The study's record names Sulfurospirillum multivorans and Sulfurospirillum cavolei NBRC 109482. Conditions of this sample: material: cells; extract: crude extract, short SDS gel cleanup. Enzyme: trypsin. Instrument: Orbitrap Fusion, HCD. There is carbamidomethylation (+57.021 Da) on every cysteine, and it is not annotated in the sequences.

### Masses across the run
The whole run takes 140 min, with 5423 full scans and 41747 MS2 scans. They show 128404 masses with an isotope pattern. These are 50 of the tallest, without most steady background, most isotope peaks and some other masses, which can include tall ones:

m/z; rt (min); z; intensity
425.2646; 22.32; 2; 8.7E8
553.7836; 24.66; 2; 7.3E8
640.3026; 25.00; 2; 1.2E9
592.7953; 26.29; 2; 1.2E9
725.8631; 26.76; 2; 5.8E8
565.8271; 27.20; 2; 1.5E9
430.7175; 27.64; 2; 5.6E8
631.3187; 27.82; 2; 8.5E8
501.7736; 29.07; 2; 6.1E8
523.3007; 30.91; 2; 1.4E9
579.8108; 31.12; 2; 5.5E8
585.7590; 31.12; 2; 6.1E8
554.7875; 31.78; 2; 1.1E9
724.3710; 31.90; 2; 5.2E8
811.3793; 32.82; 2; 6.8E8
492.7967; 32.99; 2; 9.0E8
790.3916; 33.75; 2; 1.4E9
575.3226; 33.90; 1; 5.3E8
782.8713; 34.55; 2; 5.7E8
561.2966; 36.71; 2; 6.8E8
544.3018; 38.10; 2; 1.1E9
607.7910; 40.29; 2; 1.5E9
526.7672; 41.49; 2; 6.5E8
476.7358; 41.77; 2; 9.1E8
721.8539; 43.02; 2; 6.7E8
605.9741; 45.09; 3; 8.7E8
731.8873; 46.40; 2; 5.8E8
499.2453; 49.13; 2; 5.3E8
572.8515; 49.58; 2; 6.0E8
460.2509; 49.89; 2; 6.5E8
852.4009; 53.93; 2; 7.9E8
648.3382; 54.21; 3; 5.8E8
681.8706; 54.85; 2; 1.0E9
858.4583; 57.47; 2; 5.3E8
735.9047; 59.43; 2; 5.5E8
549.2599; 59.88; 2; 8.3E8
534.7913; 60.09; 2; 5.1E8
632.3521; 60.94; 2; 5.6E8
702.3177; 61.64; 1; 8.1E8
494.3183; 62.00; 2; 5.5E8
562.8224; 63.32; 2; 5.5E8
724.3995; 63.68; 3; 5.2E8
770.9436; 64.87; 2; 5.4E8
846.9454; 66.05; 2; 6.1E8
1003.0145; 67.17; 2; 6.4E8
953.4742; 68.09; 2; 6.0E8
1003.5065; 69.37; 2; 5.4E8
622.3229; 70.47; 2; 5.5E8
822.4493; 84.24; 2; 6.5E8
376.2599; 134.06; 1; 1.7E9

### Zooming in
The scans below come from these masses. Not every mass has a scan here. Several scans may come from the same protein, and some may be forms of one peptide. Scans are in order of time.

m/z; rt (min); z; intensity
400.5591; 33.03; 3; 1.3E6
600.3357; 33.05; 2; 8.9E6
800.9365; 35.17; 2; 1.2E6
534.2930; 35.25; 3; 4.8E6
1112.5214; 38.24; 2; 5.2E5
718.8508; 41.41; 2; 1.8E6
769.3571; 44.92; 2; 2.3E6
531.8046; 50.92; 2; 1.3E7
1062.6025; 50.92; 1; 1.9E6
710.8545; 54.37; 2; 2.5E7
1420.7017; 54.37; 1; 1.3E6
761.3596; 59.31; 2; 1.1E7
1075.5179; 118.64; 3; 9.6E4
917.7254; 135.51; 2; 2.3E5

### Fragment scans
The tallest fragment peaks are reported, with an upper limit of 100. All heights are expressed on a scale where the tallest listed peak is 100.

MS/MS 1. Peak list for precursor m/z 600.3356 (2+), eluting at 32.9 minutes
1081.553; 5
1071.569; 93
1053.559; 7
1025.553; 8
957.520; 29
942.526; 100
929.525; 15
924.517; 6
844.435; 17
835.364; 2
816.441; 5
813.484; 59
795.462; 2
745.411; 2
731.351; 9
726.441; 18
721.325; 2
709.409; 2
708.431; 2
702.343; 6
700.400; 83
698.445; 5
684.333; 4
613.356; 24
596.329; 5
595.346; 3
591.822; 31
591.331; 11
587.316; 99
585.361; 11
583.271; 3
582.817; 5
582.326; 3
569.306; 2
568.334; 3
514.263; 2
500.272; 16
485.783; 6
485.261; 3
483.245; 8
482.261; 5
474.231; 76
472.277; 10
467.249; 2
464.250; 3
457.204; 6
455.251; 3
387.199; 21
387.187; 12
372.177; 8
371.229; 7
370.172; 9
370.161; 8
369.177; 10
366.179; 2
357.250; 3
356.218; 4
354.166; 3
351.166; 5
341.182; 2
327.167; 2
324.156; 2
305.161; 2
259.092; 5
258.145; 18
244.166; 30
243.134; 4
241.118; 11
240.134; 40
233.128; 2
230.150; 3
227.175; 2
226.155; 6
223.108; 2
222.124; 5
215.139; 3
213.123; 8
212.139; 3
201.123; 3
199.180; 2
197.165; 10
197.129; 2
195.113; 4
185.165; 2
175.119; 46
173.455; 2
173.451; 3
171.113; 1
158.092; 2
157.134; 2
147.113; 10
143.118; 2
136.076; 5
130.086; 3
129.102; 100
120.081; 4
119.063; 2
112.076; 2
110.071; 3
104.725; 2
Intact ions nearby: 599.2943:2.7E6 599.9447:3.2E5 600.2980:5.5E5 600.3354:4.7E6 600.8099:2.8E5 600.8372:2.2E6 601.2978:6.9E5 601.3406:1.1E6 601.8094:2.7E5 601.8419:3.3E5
What it could be:
- KEELLLSPDR, 0.99
Matched peaks: 158.09 y1-NH3, 175.12 y1, 199.18 internal LL-CO, 201.12 internal LS, 215.14 internal EL-CO, 227.18 internal LL, 230.15 a2, 240.13 b2-H2O, 241.12 b2-NH3, 243.13 internal EL, 258.15 b2, 259.09 internal EE, 354.17 internal EEL-H2O, 356.22 internal ELL, 369.18 b3-H2O, 370.16 b3-NH3, 370.17 y3-NH3, 372.18 internal EEL, 387.19 b3, 387.20 y3, 457.20 y4-NH3, 472.28 a4, 474.23 y4, 482.26 b4-H2O, 483.25 b4-NH3, 485.26 internal EELL, 500.27 b4, 569.31 y5-H2O, 585.36 a5, 587.32 y5, 591.33 precursor-H2O^2, 591.82 precursor-NH3^2, 595.35 b5-H2O, 596.33 b5-NH3, 613.36 b5, 698.45 a6, 700.40 y6, 708.43 b6-H2O, 709.41 b6-NH3, 726.44 b6, 795.46 b7-H2O, 924.52 y8-H2O, 942.53 y8, 1025.55 b9, 1053.56 y9-H2O, 1071.57 y9

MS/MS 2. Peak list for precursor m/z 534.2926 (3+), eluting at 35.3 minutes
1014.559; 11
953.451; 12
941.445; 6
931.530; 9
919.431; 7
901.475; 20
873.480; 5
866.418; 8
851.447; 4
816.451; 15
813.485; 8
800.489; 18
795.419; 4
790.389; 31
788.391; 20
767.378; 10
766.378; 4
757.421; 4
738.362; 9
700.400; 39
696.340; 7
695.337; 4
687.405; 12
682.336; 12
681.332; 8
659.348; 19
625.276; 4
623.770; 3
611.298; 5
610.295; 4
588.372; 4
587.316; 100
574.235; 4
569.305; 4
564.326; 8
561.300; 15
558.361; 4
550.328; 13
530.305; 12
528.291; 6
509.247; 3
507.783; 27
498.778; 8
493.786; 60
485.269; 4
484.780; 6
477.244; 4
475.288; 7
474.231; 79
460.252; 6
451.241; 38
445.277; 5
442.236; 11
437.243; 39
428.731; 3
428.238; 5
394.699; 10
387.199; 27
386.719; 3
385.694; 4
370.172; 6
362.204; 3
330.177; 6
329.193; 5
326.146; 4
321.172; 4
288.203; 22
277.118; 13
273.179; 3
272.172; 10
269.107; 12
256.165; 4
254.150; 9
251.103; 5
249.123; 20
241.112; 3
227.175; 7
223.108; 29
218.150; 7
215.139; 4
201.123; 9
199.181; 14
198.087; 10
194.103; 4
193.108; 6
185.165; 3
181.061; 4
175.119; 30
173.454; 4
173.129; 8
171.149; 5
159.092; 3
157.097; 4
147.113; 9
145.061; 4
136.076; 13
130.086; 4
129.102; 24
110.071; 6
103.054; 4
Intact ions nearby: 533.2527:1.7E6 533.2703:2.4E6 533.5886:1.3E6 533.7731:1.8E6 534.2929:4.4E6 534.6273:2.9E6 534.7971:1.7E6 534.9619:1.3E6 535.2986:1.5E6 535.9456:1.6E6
Relative to scan 1, this peptide measures about 401.20 Da heavier. Shared peaks include that scan's y1, y3, y4, y5 and y6. Moved by the same mass: scan 1's b2 to 659.35 (b6 here), b3 to 788.39 (b7 here), b4 to 901.48 (b8 here), b5 to 1014.56 (b9 here).
What it could be:
- SGTRKEELLLSPDR, 0.99
Matched peaks: 145.06 b2, 173.13 internal LS-CO, 175.12 y1, 194.10 y3^2, 199.18 internal LL-CO, 201.12 internal LS, 227.18 internal LL, 321.17 b6-H2O^2, 330.18 b6^2, 370.17 y3-NH3, 385.69 b7-H2O^2, 387.20 y3, 394.70 b7^2, 442.24 b8-H2O^2, 451.24 b8^2, 474.23 y4, 498.78 b9-H2O^2, 507.78 b9^2, 528.29 precursor-H2O^3, 530.31 b5, 564.33 b10^2, 569.31 y5-H2O, 587.32 y5, 659.35 b6, 700.40 y6, 757.42 y13^2, 788.39 b7, 813.49 y7, 873.48 a8, 901.48 b8, 1014.56 b9
Likely co-fragmented peptide: HMIGGEIIAK, charge 2, m/z 534.80; its peaks: 147.11 y1, 218.15 y2, 269.11 b2, 625.28 b6, 687.41 y7, 738.36 b7, 800.49 y8, 851.45 b8, 931.53 y9

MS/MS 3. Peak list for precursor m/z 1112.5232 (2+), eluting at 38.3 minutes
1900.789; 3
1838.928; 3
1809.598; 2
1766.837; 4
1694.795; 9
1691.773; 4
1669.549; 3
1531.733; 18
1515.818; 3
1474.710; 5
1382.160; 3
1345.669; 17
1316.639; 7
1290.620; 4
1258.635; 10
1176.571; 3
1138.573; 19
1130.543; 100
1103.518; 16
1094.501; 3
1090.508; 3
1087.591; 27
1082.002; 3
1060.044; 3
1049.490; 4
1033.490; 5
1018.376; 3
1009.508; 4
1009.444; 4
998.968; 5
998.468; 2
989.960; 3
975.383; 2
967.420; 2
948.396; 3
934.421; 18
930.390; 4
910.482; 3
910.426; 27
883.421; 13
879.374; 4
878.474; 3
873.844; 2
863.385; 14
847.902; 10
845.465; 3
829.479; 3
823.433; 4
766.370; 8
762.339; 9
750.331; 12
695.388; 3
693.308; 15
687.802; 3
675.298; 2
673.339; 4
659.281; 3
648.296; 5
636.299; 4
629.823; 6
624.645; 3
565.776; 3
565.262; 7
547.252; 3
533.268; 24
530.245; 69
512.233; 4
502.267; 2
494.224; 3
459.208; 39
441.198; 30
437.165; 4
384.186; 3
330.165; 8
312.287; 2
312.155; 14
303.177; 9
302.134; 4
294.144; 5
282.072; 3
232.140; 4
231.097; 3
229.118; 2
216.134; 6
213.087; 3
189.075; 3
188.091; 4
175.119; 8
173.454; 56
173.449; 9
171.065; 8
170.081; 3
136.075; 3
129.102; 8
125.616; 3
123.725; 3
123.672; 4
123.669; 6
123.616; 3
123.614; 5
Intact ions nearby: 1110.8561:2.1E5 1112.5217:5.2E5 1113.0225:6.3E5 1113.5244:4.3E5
What it could be: unassigned

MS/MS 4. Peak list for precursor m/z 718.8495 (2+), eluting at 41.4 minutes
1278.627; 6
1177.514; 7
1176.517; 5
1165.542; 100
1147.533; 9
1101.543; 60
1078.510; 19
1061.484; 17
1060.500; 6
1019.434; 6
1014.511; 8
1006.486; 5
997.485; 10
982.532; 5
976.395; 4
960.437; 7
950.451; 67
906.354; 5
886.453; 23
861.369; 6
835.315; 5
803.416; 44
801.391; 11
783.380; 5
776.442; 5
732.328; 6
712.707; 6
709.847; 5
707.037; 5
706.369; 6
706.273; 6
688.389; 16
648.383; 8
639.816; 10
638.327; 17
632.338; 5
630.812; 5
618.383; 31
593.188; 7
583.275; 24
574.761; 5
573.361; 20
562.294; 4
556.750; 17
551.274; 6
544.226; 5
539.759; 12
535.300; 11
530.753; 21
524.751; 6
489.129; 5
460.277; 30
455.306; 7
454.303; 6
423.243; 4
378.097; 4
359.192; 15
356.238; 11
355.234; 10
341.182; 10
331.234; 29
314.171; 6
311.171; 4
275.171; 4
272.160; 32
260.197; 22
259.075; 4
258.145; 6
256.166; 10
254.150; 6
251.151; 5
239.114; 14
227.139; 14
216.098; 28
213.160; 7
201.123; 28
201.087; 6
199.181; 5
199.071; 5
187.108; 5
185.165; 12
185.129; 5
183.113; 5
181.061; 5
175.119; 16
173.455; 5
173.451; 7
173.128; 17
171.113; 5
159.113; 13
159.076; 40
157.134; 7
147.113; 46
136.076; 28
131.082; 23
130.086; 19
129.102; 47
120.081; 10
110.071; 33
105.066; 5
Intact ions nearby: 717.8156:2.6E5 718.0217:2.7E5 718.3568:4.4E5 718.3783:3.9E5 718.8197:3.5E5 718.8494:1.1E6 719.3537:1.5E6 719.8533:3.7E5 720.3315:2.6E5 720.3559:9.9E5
What it could be:
- SAISQM[Oxidation]DDIEALK, 0.99
Matched peaks: 129.10 y1-H2O, 130.09 y1-NH3, 131.08 a2, 147.11 y1, 157.13 internal AI-CO, 159.08 b2, 173.13 internal IS-CO, 183.11 internal IS-H2O, 185.13 internal AI, 201.09 internal EA, 201.12 internal IS, 216.10 internal SQ, 254.15 b3-H2O, 260.20 y2, 272.16 b3, 314.17 internal IEA, 331.23 y3, 341.18 b4-H2O, 359.19 b4, 378.10 internal M[Oxidation]DD, 460.28 y4, 530.75 y9-H2O^2, 539.76 y9^2, 551.27 y10-CH4SO^2, 573.36 y5, 574.76 y10-NH3^2, 583.28 y10^2, 630.81 y11-H2O^2, 639.82 y11^2, 688.39 y6, 709.85 precursor-H2O^2, 803.42 y7, 886.45 y8-CH4SO, 950.45 y8, 1014.51 y9-CH4SO, 1060.50 y9-H2O, 1061.48 y9-NH3, 1078.51 y9, 1101.54 y10-CH4SO, 1147.53 y10-H2O, 1165.54 y10, 1177.51 b11, 1278.63 y11

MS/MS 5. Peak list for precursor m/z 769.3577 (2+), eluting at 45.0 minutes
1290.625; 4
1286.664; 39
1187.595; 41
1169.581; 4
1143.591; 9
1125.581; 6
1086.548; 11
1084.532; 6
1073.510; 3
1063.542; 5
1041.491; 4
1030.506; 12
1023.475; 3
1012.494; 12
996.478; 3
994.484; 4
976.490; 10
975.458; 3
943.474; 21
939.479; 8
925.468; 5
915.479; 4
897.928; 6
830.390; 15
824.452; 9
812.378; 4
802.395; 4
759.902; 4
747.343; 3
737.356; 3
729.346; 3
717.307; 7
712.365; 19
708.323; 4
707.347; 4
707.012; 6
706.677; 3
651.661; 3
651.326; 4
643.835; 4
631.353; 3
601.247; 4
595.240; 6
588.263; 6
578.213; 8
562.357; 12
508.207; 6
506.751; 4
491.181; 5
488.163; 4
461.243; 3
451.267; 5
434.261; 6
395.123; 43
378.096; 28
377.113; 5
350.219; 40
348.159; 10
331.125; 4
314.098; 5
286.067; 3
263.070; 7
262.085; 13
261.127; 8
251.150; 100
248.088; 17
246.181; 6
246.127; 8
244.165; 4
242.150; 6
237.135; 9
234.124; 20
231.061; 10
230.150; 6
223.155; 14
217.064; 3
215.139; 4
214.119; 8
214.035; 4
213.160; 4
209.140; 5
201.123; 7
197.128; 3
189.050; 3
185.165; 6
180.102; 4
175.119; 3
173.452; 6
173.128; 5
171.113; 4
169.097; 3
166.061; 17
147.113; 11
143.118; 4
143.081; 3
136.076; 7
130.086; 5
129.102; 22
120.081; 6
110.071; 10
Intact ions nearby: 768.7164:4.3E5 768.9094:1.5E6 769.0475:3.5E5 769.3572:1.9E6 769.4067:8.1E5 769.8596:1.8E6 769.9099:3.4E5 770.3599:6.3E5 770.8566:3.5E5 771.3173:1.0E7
What it could be:
- TKDNEELLSIM[Oxidation]ND, 0.99
Matched peaks: 230.15 b2, 231.06 y2-NH3, 248.09 y2, 331.13 y3-CH4SO, 348.16 internal SIM[Oxidation], 377.11 y3-H2O, 378.10 y3-NH3, 395.12 y3, 461.24 internal LSIM[Oxidation], 488.16 internal DNEE, 491.18 y4-NH3, 506.75 b9-H2O^2, 508.21 y4, 578.21 y5-NH3, 588.26 b5, 595.24 y5, 708.32 y6, 717.31 b6, 737.36 precursor-CH4SO^2, 802.40 a7, 812.38 b7-H2O, 830.39 b7, 915.48 a8, 925.47 b8-H2O, 943.47 b8, 1012.49 b9-H2O, 1030.51 b9, 1125.58 b10-H2O, 1143.59 b10, 1290.63 b11
Likely co-fragmented peptide: LHVTFDFDKSTVK, charge 2, m/z 768.91; its peaks: 147.11 y1, 246.18 y2, 251.15 b2, 350.22 b3, 434.26 y4, 451.27 b4, 562.36 y5, 824.45 y7, 939.48 y8, 975.46 b8, 1086.55 y9, 1187.60 y10, 1286.66 y11

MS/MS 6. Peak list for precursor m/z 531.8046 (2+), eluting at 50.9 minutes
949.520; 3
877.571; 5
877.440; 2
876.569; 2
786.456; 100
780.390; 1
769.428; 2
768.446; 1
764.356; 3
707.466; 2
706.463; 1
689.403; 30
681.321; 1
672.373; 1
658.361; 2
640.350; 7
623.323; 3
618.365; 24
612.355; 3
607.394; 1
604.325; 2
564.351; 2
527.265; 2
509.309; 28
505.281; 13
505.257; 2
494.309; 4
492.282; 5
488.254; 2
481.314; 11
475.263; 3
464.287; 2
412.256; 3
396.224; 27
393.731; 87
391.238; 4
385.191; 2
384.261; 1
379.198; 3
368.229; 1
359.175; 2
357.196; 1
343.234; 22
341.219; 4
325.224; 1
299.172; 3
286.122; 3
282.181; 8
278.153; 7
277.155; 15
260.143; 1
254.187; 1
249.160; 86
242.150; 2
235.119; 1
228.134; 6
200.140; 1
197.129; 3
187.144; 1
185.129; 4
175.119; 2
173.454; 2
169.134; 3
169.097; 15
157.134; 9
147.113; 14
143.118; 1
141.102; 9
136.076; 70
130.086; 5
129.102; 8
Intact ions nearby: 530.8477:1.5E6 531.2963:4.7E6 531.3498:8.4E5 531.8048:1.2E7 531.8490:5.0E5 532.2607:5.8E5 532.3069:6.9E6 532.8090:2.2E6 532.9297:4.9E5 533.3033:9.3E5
What it could be:
- IYPAINIMK, 0.99
Matched peaks: 129.10 y1-H2O, 130.09 y1-NH3, 136.08 Y immonium, 141.10 internal PA-CO, 147.11 y1, 169.10 internal PA, 200.14 internal IN-CO, 228.13 internal IN, 249.16 a2, 260.14 y2-H2O, 277.16 b2, 278.15 y2, 282.18 internal PAI, 299.17 internal AIN, 341.22 internal INI, 359.18 internal NIM, 391.24 y3, 393.73 y7^2, 396.22 internal PAIN, 412.26 internal AINI, 475.26 y8^2, 488.25 y4-NH3, 505.28 y4, 509.31 internal PAINI, 618.37 y5, 640.35 internal PAINIM, 672.37 b6, 689.40 y6, 769.43 y7-NH3, 786.46 y7, 949.52 y8
Likely co-fragmented peptide: AIGLVLPHLK, charge 2, m/z 530.85; its peaks: 185.13 b2, 242.15 b3, 494.31 y4, 607.39 y5, 706.46 y6, 876.57 y8

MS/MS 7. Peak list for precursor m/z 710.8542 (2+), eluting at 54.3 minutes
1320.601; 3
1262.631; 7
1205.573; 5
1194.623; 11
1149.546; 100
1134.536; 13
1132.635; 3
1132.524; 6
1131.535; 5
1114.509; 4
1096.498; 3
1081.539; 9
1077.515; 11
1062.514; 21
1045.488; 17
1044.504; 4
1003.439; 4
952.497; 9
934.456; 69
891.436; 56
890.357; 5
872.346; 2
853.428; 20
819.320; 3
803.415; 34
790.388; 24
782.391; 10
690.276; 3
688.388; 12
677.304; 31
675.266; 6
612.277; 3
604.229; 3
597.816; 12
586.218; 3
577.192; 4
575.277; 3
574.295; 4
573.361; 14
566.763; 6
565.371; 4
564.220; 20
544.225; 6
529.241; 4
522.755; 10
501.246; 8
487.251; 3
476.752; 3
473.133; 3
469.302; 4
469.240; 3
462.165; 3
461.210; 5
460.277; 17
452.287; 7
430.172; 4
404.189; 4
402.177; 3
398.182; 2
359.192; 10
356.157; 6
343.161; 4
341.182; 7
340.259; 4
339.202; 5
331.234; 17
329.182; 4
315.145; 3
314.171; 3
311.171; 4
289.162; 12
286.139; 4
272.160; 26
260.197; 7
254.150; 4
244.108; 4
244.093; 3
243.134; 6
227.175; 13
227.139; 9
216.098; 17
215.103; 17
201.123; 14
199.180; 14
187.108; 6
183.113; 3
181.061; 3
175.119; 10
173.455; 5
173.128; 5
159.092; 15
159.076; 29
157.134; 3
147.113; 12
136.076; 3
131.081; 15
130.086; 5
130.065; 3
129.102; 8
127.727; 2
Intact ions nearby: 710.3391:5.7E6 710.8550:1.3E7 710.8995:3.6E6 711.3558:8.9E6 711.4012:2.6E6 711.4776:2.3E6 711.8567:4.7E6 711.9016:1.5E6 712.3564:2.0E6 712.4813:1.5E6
Relative to scan 4, the neutral mass is about 15.99 Da lighter. Recurring here: scan 4's b4, y1, y2, y3, y4, y5, y6 and y7. Shifted by that mass, divided by the ion's charge: that scan's y8 to 934.46, y9 to 1062.51, y10 to 1149.55, y10^2 to 575.28, y11 to 1262.63.
What it could be:
- SAISQMDDIEALK, 0.99
Matched peaks: 129.10 y1-H2O, 130.09 y1-NH3, 131.08 a2, 147.11 y1, 159.08 b2, 173.13 internal IS-CO, 183.11 internal IS-H2O, 201.12 internal IS, 216.10 internal SQ, 243.13 internal IE, 254.15 b3-H2O, 260.20 y2, 272.16 b3, 311.17 internal ISQ-H2O, 314.17 internal IEA, 329.18 internal ISQ, 331.23 y3, 341.18 b4-H2O, 359.19 b4, 460.28 y4, 462.17 internal SQMD, 469.24 b5-H2O, 487.25 b5, 522.76 y9-H2O^2, 566.76 y10-NH3^2, 573.36 y5, 575.28 y10^2, 688.39 y6, 803.42 y7, 934.46 y8, 1044.50 y9-H2O, 1045.49 y9-NH3, 1062.51 y9, 1131.54 y10-H2O, 1132.52 y10-NH3, 1149.55 y10, 1262.63 y11
Likely co-fragmented peptide: VDAGWTIICNDR, charge 2, m/z 710.34; its peaks: 175.12 y1, 215.10 b2, 286.14 b3, 343.16 b4, 404.19 y3, 529.24 b5, 564.22 y4, 677.30 y5, 790.39 y6, 891.44 y7, 1077.52 y8, 1134.54 y9, 1205.57 y10, 1320.60 y11

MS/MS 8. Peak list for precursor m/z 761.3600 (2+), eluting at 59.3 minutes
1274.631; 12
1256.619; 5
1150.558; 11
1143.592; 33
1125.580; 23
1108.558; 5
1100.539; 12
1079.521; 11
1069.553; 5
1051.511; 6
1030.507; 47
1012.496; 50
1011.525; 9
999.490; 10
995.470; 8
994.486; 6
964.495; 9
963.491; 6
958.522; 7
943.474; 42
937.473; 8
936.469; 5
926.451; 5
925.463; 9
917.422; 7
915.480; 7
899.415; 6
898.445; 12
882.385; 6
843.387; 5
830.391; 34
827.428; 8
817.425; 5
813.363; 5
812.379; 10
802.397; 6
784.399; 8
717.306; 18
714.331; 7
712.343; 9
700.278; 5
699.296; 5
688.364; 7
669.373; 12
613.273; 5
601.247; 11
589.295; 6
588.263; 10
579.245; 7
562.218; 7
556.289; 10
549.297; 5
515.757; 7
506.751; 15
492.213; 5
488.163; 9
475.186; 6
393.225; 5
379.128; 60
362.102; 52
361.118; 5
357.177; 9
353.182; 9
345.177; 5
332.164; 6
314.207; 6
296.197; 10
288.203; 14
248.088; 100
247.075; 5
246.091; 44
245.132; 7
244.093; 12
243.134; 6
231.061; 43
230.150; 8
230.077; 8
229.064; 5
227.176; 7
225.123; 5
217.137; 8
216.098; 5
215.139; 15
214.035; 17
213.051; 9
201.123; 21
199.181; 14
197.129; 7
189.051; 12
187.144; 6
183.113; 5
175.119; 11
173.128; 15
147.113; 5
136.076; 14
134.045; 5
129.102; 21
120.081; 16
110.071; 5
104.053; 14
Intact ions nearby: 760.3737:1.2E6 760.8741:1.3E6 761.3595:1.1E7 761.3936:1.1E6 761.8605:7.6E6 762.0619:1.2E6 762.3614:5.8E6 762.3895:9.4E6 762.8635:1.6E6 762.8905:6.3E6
Relative to scan 5, the neutral mass is about 16.00 Da lighter. The peaks in common include scan 5's b2, b5, b6, b7, b8, b9, b10 and y2. Moved by the same mass: that scan's b11 to 1274.63, y3 to 379.13, y4 to 492.21, y5 to 579.25.
What it could be:
- TKDNEELLSIMND, 0.98
Matched peaks: 104.05 M immonium, 134.05 y1, 173.13 internal LS-CO, 183.11 internal LS-H2O, 201.12 internal LS, 215.14 internal EL-CO, 216.10 internal NE-CO, 217.14 internal IM-CO, 225.12 internal EL-H2O, 230.08 y2-H2O, 230.15 b2, 231.06 y2-NH3, 243.13 internal EL, 244.09 internal NE, 245.13 internal IM, 246.09 internal MN, 248.09 y2, 296.20 internal LLS-H2O, 314.21 internal LLS, 332.16 internal SIM, 345.18 b3, 361.12 y3-H2O, 362.10 y3-NH3, 379.13 y3, 475.19 y4-NH3, 488.16 internal DNEE, 492.21 y4, 506.75 b9-H2O^2, 515.76 b9^2, 562.22 y5-NH3, 579.25 y5, 588.26 b5, 699.30 b6-H2O, 700.28 b6-NH3, 717.31 b6, 802.40 a7, 812.38 b7-H2O, 813.36 b7-NH3, 830.39 b7, 915.48 a8, 917.42 y8-NH3, 925.46 b8-H2O, 926.45 b8-NH3, 943.47 b8, 1012.50 b9-H2O, 1030.51 b9, 1125.58 b10-H2O, 1143.59 b10, 1256.62 b11-H2O, 1274.63 b11
Likely co-fragmented peptide: LINKEDNLELTTNDIYFAR, charge 3, m/z 761.40; its peaks: 175.12 y1, 227.18 b2, 393.23 y3, 556.29 y4, 669.37 y5, 784.40 y6, 827.43 b7, 898.45 y7, 999.49 y8, 1069.55 b9, 1100.54 y9

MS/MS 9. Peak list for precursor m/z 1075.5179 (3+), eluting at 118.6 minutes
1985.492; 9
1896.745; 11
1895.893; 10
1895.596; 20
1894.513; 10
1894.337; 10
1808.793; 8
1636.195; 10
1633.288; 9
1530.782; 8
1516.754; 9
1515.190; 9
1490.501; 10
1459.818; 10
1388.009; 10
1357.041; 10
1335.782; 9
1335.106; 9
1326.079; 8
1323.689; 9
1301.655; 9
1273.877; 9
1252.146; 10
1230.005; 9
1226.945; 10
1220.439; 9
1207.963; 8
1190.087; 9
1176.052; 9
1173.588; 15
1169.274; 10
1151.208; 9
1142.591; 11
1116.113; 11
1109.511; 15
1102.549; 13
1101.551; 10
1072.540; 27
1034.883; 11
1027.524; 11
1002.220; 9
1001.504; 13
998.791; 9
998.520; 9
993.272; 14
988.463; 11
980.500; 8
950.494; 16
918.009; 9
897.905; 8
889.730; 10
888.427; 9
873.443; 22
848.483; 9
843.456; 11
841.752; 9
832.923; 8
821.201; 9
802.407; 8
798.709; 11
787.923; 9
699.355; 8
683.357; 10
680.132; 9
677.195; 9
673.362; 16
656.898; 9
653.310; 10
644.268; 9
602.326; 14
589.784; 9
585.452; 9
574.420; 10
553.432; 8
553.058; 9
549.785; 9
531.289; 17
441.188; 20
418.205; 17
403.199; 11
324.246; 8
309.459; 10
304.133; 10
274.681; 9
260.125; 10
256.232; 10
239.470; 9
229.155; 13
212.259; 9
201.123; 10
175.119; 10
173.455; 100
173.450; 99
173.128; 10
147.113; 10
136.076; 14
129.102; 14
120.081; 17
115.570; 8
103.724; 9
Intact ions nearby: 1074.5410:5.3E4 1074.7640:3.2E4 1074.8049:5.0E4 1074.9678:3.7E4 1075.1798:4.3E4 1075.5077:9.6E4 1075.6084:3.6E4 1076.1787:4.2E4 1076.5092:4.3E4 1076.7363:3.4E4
What it could be: unassigned

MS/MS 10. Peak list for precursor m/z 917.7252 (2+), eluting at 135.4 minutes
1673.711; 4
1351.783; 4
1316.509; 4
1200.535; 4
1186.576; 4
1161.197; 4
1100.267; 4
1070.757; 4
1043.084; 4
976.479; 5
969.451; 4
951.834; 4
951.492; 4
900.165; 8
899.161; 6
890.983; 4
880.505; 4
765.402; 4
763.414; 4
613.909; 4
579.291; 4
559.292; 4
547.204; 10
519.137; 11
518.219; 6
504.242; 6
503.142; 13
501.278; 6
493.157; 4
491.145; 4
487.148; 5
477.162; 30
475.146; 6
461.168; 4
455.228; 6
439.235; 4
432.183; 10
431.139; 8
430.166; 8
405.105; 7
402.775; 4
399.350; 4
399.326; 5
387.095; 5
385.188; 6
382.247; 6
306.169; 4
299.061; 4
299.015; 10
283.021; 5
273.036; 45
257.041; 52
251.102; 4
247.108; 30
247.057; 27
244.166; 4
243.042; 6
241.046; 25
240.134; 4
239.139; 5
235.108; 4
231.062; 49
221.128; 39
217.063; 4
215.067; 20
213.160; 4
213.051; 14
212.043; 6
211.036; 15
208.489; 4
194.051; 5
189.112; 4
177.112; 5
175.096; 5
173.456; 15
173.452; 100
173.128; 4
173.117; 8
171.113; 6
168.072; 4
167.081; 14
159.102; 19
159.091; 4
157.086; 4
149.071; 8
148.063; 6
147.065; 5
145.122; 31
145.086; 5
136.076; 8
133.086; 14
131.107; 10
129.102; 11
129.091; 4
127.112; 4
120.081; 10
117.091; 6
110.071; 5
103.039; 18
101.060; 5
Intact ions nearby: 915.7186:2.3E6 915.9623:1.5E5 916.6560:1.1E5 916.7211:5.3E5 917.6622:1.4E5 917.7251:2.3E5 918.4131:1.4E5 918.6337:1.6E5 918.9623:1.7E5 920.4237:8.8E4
What it could be: unassigned

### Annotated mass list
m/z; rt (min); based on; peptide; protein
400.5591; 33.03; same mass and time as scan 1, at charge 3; KEELLLSPDR; rho
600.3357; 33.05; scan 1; KEELLLSPDR; rho
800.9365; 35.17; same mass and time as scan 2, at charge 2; SGTRKEELLLSPDR; rho
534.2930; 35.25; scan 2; SGTRKEELLLSPDR; rho
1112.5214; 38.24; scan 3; unknown; -
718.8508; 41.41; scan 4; SAISQM[Oxidation]DDIEALK; rho
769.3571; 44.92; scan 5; TKDNEELLSIM[Oxidation]ND; rho
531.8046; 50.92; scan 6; IYPAINIMK; rho
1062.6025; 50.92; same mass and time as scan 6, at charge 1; IYPAINIMK; rho
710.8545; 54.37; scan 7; SAISQMDDIEALK; rho
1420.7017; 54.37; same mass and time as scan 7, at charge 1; SAISQMDDIEALK; rho
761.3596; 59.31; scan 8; TKDNEELLSIMND; rho
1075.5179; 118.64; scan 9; unknown; -
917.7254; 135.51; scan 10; unknown; -

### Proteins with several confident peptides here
- Scans 1, 2, 4, 5, 6, 7 and 8: 5 peptides of Transcription termination factor Rho (rho, A0AA86AJW6). These scans cover residues 407-429, 438-450 and 459-471 of its 471 residues.